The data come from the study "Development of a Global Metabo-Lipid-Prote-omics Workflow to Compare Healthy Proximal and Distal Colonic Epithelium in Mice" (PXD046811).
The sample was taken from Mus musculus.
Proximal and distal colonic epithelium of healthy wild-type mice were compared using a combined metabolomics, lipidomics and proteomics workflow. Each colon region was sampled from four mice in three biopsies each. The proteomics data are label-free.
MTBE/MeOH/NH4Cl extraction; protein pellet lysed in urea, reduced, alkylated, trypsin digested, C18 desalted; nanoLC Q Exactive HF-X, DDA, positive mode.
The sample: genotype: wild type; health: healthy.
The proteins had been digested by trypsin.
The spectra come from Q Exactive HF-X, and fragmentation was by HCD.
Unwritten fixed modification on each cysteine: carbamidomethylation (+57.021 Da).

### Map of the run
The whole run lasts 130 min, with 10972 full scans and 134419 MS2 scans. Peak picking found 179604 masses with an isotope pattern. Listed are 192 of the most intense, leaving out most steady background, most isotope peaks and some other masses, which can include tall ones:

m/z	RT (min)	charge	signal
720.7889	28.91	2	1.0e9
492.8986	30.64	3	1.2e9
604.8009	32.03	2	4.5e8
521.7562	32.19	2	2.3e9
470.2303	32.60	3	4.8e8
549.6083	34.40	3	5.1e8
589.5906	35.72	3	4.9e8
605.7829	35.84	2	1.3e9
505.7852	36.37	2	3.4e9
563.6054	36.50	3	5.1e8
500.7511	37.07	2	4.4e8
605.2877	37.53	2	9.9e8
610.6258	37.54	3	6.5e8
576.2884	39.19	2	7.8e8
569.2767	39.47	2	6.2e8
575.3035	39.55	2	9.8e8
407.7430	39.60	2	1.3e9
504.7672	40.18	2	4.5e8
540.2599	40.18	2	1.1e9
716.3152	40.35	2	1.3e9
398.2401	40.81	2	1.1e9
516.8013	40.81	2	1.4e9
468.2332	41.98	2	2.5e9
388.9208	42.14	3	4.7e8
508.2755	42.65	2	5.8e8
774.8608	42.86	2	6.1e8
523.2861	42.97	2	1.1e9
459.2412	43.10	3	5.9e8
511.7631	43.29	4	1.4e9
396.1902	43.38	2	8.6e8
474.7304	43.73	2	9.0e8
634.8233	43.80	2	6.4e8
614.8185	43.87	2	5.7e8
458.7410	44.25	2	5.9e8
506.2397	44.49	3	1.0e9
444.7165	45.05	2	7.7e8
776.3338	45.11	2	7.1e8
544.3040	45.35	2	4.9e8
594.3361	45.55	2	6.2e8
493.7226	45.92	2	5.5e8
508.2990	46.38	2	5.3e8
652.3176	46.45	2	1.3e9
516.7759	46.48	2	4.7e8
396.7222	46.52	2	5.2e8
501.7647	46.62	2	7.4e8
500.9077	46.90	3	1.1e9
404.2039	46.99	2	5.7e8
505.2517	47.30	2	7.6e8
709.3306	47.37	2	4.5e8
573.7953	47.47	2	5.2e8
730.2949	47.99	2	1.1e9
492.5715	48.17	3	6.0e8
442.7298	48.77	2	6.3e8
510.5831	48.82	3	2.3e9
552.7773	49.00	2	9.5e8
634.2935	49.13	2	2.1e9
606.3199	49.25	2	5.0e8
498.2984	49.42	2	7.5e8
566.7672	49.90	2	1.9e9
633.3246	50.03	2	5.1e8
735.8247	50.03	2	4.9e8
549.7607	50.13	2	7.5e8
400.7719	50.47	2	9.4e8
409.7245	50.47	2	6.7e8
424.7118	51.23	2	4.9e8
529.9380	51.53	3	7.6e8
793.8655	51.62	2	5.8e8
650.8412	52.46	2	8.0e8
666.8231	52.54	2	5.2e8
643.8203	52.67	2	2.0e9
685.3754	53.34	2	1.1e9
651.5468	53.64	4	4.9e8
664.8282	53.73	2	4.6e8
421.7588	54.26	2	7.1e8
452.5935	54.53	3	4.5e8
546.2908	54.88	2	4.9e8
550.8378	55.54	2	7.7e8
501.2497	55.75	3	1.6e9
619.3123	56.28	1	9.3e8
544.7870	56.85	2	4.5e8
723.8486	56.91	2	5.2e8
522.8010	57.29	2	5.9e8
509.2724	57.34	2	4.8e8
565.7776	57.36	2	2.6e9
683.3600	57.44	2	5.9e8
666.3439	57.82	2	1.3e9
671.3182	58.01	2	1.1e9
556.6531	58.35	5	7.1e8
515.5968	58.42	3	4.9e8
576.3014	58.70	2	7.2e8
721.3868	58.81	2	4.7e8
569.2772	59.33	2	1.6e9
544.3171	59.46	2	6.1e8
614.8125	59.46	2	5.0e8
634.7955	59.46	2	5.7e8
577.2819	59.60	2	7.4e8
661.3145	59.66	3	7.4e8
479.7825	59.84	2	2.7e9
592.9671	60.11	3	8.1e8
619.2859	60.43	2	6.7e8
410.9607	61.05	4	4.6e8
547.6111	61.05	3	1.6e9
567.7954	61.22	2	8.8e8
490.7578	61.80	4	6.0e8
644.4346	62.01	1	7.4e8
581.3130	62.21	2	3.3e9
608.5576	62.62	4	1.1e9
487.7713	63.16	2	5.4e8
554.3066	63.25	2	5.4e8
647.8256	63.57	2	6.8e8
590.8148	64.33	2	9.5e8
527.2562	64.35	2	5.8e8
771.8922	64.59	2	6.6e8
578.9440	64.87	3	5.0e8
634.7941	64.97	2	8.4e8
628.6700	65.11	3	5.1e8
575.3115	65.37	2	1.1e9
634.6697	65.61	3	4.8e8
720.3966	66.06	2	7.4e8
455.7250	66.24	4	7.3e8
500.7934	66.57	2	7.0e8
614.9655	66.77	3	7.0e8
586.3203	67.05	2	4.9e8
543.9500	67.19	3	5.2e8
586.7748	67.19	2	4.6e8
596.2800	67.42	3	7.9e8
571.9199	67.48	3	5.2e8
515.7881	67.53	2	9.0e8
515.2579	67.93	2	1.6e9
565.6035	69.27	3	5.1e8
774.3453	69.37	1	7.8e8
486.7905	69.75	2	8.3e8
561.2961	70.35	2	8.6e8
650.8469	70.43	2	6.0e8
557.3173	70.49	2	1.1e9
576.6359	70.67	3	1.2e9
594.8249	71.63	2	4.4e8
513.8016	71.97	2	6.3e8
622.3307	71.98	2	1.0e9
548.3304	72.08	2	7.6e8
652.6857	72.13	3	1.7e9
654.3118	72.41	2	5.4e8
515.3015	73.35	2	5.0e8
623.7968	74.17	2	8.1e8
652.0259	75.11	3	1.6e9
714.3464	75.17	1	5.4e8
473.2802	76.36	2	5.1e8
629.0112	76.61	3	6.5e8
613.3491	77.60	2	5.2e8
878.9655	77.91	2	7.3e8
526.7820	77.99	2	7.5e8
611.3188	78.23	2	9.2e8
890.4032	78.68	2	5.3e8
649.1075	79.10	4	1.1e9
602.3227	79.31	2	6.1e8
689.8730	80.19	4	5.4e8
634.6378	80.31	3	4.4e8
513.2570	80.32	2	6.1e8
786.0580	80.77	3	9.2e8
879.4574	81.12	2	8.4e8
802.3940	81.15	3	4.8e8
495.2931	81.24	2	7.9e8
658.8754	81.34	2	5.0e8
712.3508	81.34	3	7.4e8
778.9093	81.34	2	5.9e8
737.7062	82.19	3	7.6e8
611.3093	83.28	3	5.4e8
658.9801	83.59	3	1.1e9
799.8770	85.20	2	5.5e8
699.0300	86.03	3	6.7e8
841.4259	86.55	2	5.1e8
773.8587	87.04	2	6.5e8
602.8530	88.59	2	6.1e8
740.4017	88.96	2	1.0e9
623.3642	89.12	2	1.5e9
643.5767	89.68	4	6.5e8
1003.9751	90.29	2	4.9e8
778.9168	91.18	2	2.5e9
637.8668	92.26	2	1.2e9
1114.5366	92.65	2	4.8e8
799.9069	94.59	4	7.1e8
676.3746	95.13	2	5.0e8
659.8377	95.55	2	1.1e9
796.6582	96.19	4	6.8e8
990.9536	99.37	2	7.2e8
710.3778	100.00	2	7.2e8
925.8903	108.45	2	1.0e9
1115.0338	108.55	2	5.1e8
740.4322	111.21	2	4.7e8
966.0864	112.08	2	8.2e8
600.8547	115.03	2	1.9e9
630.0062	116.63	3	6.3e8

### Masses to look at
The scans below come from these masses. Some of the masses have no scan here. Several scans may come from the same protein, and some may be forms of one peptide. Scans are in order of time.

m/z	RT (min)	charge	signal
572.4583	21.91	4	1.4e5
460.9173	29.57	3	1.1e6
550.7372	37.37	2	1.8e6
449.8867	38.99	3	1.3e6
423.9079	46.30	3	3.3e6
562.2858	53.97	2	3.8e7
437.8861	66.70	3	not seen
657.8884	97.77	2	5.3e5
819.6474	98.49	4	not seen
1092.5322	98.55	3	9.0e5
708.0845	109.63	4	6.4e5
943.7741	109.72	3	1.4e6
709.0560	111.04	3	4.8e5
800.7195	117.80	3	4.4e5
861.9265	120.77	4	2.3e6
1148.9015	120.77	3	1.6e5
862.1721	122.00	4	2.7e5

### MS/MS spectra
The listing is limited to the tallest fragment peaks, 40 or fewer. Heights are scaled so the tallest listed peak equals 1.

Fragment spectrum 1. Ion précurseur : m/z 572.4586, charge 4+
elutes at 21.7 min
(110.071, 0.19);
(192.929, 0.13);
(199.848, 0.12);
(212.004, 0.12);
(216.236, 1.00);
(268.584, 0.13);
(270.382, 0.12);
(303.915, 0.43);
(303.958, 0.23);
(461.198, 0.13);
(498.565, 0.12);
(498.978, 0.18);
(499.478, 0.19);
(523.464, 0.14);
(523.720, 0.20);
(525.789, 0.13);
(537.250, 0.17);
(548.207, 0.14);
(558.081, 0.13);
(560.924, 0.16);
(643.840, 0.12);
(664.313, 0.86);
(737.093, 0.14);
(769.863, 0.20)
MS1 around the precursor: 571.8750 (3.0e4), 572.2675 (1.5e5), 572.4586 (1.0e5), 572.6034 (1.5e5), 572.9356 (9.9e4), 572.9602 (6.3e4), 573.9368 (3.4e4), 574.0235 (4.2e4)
Peaks accounted for: -
Best match: none found

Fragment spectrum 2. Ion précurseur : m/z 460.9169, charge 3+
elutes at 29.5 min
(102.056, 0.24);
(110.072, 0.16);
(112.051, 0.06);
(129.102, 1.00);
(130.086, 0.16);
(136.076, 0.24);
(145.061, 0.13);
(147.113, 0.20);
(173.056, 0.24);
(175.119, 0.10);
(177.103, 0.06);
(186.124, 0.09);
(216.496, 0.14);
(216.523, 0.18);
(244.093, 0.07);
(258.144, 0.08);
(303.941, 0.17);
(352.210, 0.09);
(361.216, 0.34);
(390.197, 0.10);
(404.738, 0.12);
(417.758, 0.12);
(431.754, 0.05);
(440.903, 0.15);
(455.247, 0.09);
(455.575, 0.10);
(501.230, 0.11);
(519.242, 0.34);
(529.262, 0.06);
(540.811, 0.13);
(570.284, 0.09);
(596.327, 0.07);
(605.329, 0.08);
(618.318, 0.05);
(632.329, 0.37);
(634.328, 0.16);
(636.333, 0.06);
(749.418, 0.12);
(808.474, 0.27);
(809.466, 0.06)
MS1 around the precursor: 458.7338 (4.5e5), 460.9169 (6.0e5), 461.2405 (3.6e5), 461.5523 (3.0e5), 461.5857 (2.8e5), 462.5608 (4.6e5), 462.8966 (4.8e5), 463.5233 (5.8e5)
Peaks accounted for:
m/z 147.11: y1
m/z 390.20: y3
m/z 519.24: y4
m/z 632.33: y5
m/z 570.28: y9++
m/z 634.33: y10++
m/z 749.42: b6
m/z 431.75: b7++
m/z 129.10: y1-H2O
m/z 130.09: y1-NH3
m/z 258.14: y2-H2O
m/z 501.23: y4-H2O
m/z 455.25: precursor-NH3+++
m/z 102.06: Imm-E
m/z 136.08: Imm-Y
Best match: LKKDTYLENEK
Confidence: secure
Protein: Dolichyl-diphosphooligosaccharide--protein glycosyltransferase subunit 1 (Rpn1, Q91YQ5)

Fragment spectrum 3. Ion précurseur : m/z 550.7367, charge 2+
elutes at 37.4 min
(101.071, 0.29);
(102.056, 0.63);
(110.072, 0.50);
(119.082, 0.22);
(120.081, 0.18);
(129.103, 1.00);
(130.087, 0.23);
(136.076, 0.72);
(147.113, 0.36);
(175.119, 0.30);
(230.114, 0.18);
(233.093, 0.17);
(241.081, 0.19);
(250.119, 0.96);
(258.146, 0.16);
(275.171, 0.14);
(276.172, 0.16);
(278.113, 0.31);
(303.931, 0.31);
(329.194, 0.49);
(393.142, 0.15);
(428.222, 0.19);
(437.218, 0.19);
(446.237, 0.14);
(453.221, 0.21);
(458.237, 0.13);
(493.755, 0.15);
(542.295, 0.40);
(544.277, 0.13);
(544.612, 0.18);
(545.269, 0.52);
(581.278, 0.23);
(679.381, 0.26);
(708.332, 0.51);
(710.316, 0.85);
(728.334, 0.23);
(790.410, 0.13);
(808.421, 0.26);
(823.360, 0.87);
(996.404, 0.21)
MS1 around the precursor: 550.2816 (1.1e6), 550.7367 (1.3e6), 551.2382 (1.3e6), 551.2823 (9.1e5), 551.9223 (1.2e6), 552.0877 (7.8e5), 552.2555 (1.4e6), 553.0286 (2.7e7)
Peaks accounted for:
m/z 175.12: y1
m/z 329.19: y3
m/z 458.24: y4
m/z 545.27: y5
m/z 708.33: y6
m/z 823.36: y7
m/z 278.11: b2
m/z 393.14: b3
m/z 250.12: a2
m/z 102.06: Imm-E
m/z 136.08: Imm-Y
Best match: NYDYSEPGR
Confidence: secure
Protein: Ubiquitin carboxyl-terminal hydrolase 15 (Usp15, Q8R5H1)

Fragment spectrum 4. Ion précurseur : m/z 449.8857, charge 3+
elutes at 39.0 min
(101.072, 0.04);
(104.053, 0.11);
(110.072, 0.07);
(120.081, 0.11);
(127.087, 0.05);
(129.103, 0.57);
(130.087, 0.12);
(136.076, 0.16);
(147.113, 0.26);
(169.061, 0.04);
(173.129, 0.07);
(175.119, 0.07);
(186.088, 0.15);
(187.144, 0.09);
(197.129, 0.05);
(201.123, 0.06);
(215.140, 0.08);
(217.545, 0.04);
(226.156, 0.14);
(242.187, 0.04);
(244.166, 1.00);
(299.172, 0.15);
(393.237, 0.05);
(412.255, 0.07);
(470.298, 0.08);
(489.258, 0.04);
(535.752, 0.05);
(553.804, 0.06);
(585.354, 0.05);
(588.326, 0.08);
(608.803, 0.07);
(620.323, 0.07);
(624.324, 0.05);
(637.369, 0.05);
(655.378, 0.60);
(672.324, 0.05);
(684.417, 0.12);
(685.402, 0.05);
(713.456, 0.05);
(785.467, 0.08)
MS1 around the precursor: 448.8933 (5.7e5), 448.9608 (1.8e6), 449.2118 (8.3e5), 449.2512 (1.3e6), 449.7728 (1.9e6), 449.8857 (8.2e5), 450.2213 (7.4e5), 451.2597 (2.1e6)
Peaks accounted for:
m/z 147.11: y1
m/z 608.80: y9++
m/z 129.10: y1-H2O
m/z 130.09: y1-NH3
m/z 535.75: y8-H2O++
m/z 186.09: b3-H2O++
m/z 101.07: Imm-Q
m/z 104.05: Imm-M
m/z 120.08: Imm-F
m/z 136.08: Imm-Y
Best match: MKEFMQKYDK
Confidence: uncertain
Protein: Calretinin (Calb2, Q08331), if the peptide is right

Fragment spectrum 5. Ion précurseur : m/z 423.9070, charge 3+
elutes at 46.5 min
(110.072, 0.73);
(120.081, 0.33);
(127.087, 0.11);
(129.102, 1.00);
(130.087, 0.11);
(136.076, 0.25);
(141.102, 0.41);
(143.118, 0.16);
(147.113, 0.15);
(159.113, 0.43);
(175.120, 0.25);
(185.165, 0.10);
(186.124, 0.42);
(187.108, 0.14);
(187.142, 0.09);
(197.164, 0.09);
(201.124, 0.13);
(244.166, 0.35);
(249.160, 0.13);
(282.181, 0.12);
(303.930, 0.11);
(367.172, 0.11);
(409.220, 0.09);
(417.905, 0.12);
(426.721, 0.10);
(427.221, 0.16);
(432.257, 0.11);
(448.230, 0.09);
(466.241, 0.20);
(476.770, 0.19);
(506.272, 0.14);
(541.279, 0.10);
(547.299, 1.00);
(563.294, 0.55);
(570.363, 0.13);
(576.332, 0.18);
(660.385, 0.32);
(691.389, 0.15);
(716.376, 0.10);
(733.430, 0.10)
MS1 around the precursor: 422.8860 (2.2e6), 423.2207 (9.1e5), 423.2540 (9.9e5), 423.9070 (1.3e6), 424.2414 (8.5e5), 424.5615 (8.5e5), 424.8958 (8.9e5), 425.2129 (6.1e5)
Peaks accounted for:
m/z 175.12: y1
m/z 409.22: y3
m/z 506.27: y4
m/z 563.29: y5
m/z 691.39: y6
m/z 367.17: b4
m/z 466.24: b5
m/z 448.23: b5-H2O
m/z 417.91: precursor-H2O+++
m/z 110.07: Imm-H
m/z 120.08: Imm-F
Best match: HTGAVLKGPFSR
Confidence: secure
Protein: Dolichyl-diphosphooligosaccharide--protein glycosyltransferase subunit 1 (Rpn1, Q91YQ5)

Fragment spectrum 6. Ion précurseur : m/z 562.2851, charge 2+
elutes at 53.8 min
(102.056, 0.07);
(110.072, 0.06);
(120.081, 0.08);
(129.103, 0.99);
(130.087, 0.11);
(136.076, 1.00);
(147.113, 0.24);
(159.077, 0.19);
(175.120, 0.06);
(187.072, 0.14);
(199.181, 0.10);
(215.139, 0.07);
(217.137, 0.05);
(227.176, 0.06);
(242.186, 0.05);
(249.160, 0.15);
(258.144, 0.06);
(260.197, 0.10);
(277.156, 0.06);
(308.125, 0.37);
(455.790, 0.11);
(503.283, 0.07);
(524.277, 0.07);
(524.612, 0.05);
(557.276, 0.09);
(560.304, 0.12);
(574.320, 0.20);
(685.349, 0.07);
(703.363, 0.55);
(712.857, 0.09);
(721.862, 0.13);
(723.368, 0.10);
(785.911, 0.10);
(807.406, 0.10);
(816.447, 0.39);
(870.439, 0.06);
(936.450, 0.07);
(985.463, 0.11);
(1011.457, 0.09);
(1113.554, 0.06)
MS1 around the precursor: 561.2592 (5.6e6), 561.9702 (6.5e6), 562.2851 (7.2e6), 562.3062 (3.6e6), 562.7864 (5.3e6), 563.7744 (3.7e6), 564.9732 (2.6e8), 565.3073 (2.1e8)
Peaks accounted for:
m/z 147.11: y1
m/z 260.20: y2
m/z 503.28: y4
m/z 574.32: y5
m/z 703.36: y6
m/z 816.45: y7
m/z 308.13: b3
m/z 129.10: y1-H2O
m/z 130.09: y1-NH3
m/z 242.19: y2-H2O
m/z 685.35: y6-H2O
m/z 249.16: int(YI-CO)
m/z 277.16: int(YI)
m/z 102.06: Imm-E
m/z 136.08: Imm-Y
Best match: SGYIEANELK
Confidence: secure
Protein: Calretinin (Calb2, Q08331)

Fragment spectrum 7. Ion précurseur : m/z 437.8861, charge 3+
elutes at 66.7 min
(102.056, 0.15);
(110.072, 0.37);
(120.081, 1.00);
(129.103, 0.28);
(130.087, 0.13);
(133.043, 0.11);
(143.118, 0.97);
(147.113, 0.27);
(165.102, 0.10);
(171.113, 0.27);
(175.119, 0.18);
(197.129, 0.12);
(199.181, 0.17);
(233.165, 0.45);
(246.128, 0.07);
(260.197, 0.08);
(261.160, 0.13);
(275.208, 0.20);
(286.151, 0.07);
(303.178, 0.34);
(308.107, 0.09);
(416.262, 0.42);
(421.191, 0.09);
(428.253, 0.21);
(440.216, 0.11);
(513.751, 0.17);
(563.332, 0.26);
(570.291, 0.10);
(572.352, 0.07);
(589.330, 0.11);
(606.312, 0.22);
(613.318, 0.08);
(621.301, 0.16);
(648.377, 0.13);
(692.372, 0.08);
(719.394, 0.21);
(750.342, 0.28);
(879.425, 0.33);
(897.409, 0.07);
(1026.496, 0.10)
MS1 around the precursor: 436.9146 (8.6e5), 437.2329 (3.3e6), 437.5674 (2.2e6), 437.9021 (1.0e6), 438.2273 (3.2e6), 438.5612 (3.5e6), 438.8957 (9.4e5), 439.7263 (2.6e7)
Peaks accounted for:
m/z 147.11: y1
m/z 719.39: y7
m/z 879.43: y8
m/z 440.22: y8++
m/z 1026.50: y9
m/z 513.75: y9++
m/z 129.10: y1-H2O
m/z 130.09: y1-NH3
m/z 120.08: Imm-F
m/z 133.04: Imm-C(cam)
Best match: VWFCSLDVSAK
Confidence: probable
Protein: DNA damage-binding protein 2 (Ddb2, Q99J79)
Likely co-fragmented peptide: STRFEEFLQR, charge 3, m/z 438.23; its peaks: y1 175.12, y2 303.18, y3 416.26, y4 563.33, b5 621.30, y5 692.37, b6 750.34, b7 897.41

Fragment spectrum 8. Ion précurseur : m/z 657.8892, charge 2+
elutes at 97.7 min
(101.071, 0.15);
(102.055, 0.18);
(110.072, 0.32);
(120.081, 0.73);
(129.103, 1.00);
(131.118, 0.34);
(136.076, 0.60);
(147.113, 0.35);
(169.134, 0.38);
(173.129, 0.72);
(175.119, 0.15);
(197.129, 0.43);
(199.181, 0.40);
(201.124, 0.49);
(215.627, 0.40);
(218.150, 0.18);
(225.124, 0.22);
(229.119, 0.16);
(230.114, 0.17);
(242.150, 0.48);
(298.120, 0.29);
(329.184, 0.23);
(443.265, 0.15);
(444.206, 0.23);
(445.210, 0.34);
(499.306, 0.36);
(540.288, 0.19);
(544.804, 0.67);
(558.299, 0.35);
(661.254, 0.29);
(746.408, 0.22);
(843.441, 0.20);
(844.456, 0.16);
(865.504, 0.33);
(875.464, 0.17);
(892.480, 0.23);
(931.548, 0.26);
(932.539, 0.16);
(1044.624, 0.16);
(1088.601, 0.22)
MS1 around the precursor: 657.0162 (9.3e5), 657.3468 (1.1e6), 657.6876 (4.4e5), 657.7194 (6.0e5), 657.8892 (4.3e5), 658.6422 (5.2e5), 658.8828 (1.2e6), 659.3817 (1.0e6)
Peaks accounted for:
m/z 147.11: y1
m/z 892.48: y7
m/z 1088.60: y9
m/z 544.80: y9++
m/z 129.10: y1-H2O
m/z 746.41: y6-H2O
m/z 875.46: y7-NH3
m/z 199.18: a2
m/z 101.07: Imm-Q
m/z 102.06: Imm-E
m/z 120.08: Imm-F
Best match: LLPVQEN(deam)FLLK
Confidence: uncertain
Protein: Calretinin (Calb2, Q08331) (or a close relative), if the peptide is right

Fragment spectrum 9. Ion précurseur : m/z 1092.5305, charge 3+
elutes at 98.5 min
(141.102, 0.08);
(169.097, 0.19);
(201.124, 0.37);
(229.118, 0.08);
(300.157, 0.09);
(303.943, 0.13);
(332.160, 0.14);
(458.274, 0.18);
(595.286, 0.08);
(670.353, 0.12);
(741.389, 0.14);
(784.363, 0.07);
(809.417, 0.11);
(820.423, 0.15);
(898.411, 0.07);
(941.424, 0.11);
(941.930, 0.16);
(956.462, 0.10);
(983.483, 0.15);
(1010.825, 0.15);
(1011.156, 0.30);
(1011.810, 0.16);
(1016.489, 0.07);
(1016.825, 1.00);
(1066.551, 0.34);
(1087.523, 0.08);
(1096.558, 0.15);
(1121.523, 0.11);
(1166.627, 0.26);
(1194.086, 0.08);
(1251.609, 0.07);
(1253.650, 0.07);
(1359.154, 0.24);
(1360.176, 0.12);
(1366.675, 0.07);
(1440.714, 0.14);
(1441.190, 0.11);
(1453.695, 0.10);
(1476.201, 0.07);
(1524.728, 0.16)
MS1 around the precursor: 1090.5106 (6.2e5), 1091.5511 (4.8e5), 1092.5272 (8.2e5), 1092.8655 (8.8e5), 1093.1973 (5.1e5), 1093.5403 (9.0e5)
Peaks accounted for:
m/z 595.29: y5
m/z 809.42: y7
m/z 1166.63: y10
m/z 1253.65: y11
m/z 1016.49: y26+++
m/z 229.12: b2
m/z 201.12: a2
Best match: DIPAYSQDTFKVHYENNSPFLTITSMTR
Confidence: uncertain
Protein: Dolichyl-diphosphooligosaccharide--protein glycosyltransferase subunit 1 (Rpn1, Q91YQ5), if the peptide is right

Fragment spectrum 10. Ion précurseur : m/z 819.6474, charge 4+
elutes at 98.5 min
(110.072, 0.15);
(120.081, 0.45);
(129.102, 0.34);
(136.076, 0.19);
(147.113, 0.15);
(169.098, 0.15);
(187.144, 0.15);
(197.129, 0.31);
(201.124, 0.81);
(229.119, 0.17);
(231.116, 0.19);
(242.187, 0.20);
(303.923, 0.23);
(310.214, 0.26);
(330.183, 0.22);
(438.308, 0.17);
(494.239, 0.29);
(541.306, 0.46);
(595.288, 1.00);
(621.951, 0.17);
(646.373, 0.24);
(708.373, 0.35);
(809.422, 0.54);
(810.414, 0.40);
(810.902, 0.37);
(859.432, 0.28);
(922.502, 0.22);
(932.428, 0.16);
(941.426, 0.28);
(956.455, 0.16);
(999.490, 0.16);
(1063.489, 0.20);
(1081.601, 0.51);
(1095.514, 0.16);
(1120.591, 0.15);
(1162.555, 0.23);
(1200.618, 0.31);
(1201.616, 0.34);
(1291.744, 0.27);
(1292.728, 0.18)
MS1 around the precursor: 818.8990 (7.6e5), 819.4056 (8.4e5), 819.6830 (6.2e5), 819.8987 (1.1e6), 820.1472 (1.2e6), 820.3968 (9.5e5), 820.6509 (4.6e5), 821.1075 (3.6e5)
Peaks accounted for:
m/z 494.24: y4
m/z 595.29: y5
m/z 708.37: y6
m/z 809.42: y7
m/z 922.50: y8
m/z 229.12: b2
m/z 201.12: a2
m/z 110.07: Imm-H
m/z 120.08: Imm-F
m/z 136.08: Imm-Y
Best match: DIPAYSQDTFKVHYENNSPFLTITSMTR
Confidence: uncertain
Protein: Dolichyl-diphosphooligosaccharide--protein glycosyltransferase subunit 1 (Rpn1, Q91YQ5), if the peptide is right

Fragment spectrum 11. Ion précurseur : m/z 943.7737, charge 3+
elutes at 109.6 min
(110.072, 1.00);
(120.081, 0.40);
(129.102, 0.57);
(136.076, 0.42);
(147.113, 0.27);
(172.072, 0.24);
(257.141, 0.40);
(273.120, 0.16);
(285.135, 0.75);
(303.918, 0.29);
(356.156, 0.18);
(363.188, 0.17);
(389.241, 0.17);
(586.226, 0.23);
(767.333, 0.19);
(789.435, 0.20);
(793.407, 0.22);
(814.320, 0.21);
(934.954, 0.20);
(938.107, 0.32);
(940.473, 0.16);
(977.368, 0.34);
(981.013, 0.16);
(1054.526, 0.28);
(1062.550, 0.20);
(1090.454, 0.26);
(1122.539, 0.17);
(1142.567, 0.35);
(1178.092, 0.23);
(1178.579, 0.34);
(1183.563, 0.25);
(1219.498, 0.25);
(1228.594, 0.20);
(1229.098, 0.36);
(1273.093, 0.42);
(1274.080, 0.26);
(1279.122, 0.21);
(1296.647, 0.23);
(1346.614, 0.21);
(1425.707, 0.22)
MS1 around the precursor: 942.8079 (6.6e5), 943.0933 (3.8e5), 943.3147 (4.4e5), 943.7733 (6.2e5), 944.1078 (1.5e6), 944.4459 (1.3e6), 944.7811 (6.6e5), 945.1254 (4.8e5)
Peaks accounted for:
m/z 147.11: y1
m/z 389.24: y3
m/z 793.41: y6
m/z 940.47: y7
m/z 1054.53: y8
m/z 1183.56: y9
m/z 1296.65: y10
m/z 1425.71: y11
m/z 1122.54: y19++
m/z 1273.09: y22++
m/z 1346.61: y23++
m/z 285.14: b2
m/z 586.23: b5
m/z 814.32: b8
m/z 977.37: b9
m/z 1090.45: b10
m/z 1219.50: b11
m/z 767.33: b14++
m/z 129.10: y1-H2O
m/z 257.14: a2
m/z 938.11: precursor-NH3+++
m/z 172.07: int(GN)
m/z 110.07: Imm-H
m/z 120.08: Imm-F
m/z 136.08: Imm-Y
Best match: HFDADGNGYIEGKELENFFQELEK
Confidence: secure
Protein: Calretinin (Calb2, Q08331)

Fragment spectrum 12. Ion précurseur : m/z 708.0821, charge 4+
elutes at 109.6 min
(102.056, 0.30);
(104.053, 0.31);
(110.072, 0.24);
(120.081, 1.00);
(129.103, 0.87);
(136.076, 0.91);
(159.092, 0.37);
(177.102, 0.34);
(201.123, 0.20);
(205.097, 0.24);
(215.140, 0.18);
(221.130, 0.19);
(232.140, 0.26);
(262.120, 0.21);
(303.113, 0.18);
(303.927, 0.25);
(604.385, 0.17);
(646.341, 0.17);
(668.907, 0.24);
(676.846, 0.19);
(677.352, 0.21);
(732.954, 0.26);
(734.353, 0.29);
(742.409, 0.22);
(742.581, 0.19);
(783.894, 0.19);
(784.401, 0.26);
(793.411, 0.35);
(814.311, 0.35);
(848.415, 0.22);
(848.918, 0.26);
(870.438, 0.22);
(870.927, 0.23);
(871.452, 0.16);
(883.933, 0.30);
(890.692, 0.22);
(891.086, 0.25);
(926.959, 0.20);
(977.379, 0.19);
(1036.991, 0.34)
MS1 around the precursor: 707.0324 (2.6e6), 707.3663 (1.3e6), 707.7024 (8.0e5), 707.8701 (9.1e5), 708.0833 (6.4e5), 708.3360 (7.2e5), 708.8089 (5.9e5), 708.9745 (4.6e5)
Same neutral mass as scan 11, at another charge and at about the same time. Shared peaks include scan 11's b8, b9 and y6.
Peaks accounted for:
m/z 646.34: y5
m/z 793.41: y6
m/z 870.44: y14++
m/z 926.96: y15++
m/z 814.31: b8
m/z 977.38: b9
m/z 129.10: y1-H2O
m/z 102.06: Imm-E
m/z 110.07: Imm-H
m/z 120.08: Imm-F
m/z 136.08: Imm-Y
Best match: HFDADGNGYIEGKELENFFQELEK
Confidence: uncertain
Protein: Calretinin (Calb2, Q08331), if the peptide is right

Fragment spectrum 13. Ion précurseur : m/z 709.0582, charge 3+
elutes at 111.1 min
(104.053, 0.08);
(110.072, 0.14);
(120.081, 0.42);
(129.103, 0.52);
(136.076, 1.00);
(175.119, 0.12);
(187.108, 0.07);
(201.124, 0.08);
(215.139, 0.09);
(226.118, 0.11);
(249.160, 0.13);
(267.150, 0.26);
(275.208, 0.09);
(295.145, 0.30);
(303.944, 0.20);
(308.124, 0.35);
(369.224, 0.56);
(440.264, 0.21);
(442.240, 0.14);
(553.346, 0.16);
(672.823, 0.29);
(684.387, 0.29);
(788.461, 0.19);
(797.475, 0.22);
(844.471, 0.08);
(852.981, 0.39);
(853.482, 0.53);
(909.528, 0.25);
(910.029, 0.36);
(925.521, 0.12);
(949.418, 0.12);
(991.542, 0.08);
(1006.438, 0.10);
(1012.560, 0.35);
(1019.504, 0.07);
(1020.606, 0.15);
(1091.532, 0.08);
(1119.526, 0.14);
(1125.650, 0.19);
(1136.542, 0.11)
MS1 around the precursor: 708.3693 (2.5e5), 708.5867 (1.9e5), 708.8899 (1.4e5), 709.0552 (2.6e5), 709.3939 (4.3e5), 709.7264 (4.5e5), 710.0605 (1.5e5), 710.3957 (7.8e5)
Peaks accounted for:
m/z 275.21: y2
m/z 1020.61: y9
m/z 788.46: y14++
m/z 852.98: y15++
m/z 909.53: y16++
m/z 308.12: b3
m/z 129.10: y1-H2O
m/z 844.47: y15-NH3++
m/z 120.08: Imm-F
m/z 136.08: Imm-Y
m/z 853.48: y15++ isotope
m/z 910.03: y16++ isotope
Best match: SGYIEANELKGFLSDLLKK
Confidence: probable
Protein: Calretinin (Calb2, Q08331)

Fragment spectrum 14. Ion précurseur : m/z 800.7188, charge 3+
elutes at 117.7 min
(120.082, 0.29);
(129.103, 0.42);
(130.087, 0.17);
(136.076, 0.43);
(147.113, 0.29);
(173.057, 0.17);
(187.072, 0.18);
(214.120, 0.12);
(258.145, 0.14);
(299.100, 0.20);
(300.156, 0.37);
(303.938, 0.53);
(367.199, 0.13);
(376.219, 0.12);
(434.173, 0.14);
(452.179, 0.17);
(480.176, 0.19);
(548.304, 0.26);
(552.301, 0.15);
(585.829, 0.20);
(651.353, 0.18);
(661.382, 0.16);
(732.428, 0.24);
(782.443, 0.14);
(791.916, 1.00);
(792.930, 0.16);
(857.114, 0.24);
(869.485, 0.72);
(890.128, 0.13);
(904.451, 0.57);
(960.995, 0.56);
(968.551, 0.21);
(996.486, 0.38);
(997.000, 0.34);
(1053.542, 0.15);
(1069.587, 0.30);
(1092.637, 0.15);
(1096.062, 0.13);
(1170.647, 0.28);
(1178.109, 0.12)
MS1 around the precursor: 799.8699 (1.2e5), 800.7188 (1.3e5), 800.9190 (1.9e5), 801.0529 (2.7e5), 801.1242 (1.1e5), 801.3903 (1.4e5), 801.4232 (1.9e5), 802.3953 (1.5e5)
Peaks accounted for:
m/z 147.11: y1
m/z 552.30: y4
m/z 1092.64: y9
m/z 904.45: y15++
m/z 961.00: y16++
m/z 173.06: b2
m/z 480.18: b5
m/z 129.10: y1-H2O
m/z 130.09: y1-NH3
m/z 258.15: y2-H2O
m/z 299.10: b4-H2O
m/z 452.18: a5
m/z 300.16: int(LDA)
m/z 136.08: Imm-Y
Best match: DGSGYIDENELDALLKDLYEK
Confidence: probable
Protein: Calretinin (Calb2, Q08331)

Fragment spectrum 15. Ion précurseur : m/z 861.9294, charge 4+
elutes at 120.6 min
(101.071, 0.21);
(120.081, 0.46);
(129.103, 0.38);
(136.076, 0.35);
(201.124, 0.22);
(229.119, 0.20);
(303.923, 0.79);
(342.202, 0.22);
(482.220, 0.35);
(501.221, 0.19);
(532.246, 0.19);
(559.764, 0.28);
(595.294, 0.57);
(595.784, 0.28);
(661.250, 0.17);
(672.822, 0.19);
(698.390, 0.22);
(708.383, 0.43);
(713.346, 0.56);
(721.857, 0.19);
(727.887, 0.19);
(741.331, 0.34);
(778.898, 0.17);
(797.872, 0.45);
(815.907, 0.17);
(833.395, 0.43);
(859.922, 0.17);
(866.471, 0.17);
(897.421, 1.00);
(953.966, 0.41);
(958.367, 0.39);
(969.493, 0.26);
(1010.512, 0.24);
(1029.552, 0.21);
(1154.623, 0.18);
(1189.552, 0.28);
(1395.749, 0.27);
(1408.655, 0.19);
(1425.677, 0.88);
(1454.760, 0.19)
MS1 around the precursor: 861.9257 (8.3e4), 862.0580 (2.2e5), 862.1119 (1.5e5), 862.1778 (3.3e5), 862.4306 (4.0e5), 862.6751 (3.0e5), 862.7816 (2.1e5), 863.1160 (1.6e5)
Peaks accounted for:
m/z 482.22: y3
m/z 595.29: y4
m/z 708.38: y5
m/z 969.49: y7
m/z 1425.68: y11
m/z 713.35: y11++
m/z 741.33: b13++
m/z 797.87: b14++
m/z 532.25: b14+++
m/z 833.40: b15++
m/z 897.42: b16++
m/z 953.97: b17++
m/z 1010.51: b18++
m/z 1408.66: y11-NH3
m/z 101.07: Imm-Q
m/z 120.08: Imm-F
m/z 136.08: Imm-Y
Best match: YDKNSDGKIEMAELAQILPTEENFLLCFR
Confidence: probable
Protein: Calretinin (Calb2, Q08331)

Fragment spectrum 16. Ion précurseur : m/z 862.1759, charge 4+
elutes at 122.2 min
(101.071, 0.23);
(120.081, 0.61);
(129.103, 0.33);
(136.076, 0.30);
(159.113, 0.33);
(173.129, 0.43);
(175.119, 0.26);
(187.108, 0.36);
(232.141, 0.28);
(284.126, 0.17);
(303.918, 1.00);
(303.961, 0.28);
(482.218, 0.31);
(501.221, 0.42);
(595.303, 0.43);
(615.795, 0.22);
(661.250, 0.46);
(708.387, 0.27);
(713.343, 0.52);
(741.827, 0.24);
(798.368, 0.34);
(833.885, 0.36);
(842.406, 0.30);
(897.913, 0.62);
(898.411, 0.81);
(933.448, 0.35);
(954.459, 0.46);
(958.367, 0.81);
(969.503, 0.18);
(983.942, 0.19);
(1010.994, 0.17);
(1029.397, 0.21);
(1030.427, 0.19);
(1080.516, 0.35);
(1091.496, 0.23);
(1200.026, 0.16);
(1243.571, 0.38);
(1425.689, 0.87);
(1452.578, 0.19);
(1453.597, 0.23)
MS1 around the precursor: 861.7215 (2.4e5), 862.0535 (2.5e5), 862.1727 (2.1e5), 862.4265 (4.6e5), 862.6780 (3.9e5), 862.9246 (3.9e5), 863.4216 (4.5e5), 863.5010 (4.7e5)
Against scan 15, this peptide measures about 0.99 Da heavier. The peaks in common include that scan's y3, y4, y5, y7, y11 and y11++. Shifted by that mass, divided by the ion's charge: that scan's b13++ to 741.83, b14++ to 798.37, b15++ to 833.89, b16++ to 897.91, b17++ to 954.46.
Peaks accounted for:
m/z 175.12: y1
m/z 482.22: y3
m/z 595.30: y4
m/z 708.39: y5
m/z 969.50: y7
m/z 1425.69: y11
m/z 713.34: y11++
m/z 741.83: b13++
m/z 798.37: b14++
m/z 833.89: b15++
m/z 897.91: b16++
m/z 954.46: b17++
m/z 1010.99: b18++
m/z 101.07: Imm-Q
m/z 120.08: Imm-F
m/z 136.08: Imm-Y
m/z 898.41: b16++ isotope
Best match: YDKN(deam)SDGKIEMAELAQILPTEENFLLCFR
Confidence: favoured
Protein: Calretinin (Calb2, Q08331), if the peptide is right

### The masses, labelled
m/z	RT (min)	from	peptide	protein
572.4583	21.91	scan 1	no label	-
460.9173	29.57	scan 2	LKKDTYLENEK	Rpn1
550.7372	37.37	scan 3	NYDYSEPGR	Usp15
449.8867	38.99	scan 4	MKEFMQKYDK (uncertain)	Calb2, if the peptide is right
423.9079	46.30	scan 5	HTGAVLKGPFSR	Rpn1
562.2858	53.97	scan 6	SGYIEANELK	Calb2
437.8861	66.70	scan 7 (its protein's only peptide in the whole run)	VWFCSLDVSAK	Ddb2 (rests on one peptide)
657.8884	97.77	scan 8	LLPVQEN(deam)FLLK (uncertain)	Calb2 (or a close relative), if the peptide is right
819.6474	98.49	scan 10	DIPAYSQDTFKVHYENNSPFLTITSMTR (uncertain)	Rpn1, if the peptide is right
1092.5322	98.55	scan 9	DIPAYSQDTFKVHYENNSPFLTITSMTR (uncertain)	Rpn1, if the peptide is right
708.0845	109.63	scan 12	HFDADGNGYIEGKELENFFQELEK (uncertain)	Calb2, if the peptide is right
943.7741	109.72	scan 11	HFDADGNGYIEGKELENFFQELEK	Calb2
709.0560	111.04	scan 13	SGYIEANELKGFLSDLLKK	Calb2
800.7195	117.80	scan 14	DGSGYIDENELDALLKDLYEK	Calb2
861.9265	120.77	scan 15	YDKNSDGKIEMAELAQILPTEENFLLCFR	Calb2
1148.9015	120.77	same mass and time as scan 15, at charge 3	YDKNSDGKIEMAELAQILPTEENFLLCFR	Calb2
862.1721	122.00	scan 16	YDKN(deam)SDGKIEMAELAQILPTEENFLLCFR (uncertain)	Calb2, if the peptide is right

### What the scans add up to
- Scans 2 and 5: 2 peptides of Dolichyl-diphosphooligosaccharide--protein glycosyltransferase subunit 1 (Rpn1, Q91YQ5). These scans cover residues 253-264 and 578-588 of its 608 residues. Scans 9 and 10 may belong here too.
- Scans 6, 11, 13, 14 and 15: 5 peptides of Calretinin (Calb2, Q08331). These scans cover residues 27-50, 75-103, 124-142 and 210-230 of its 271 residues. Scans 4, 8, 12 and 16 may belong here too.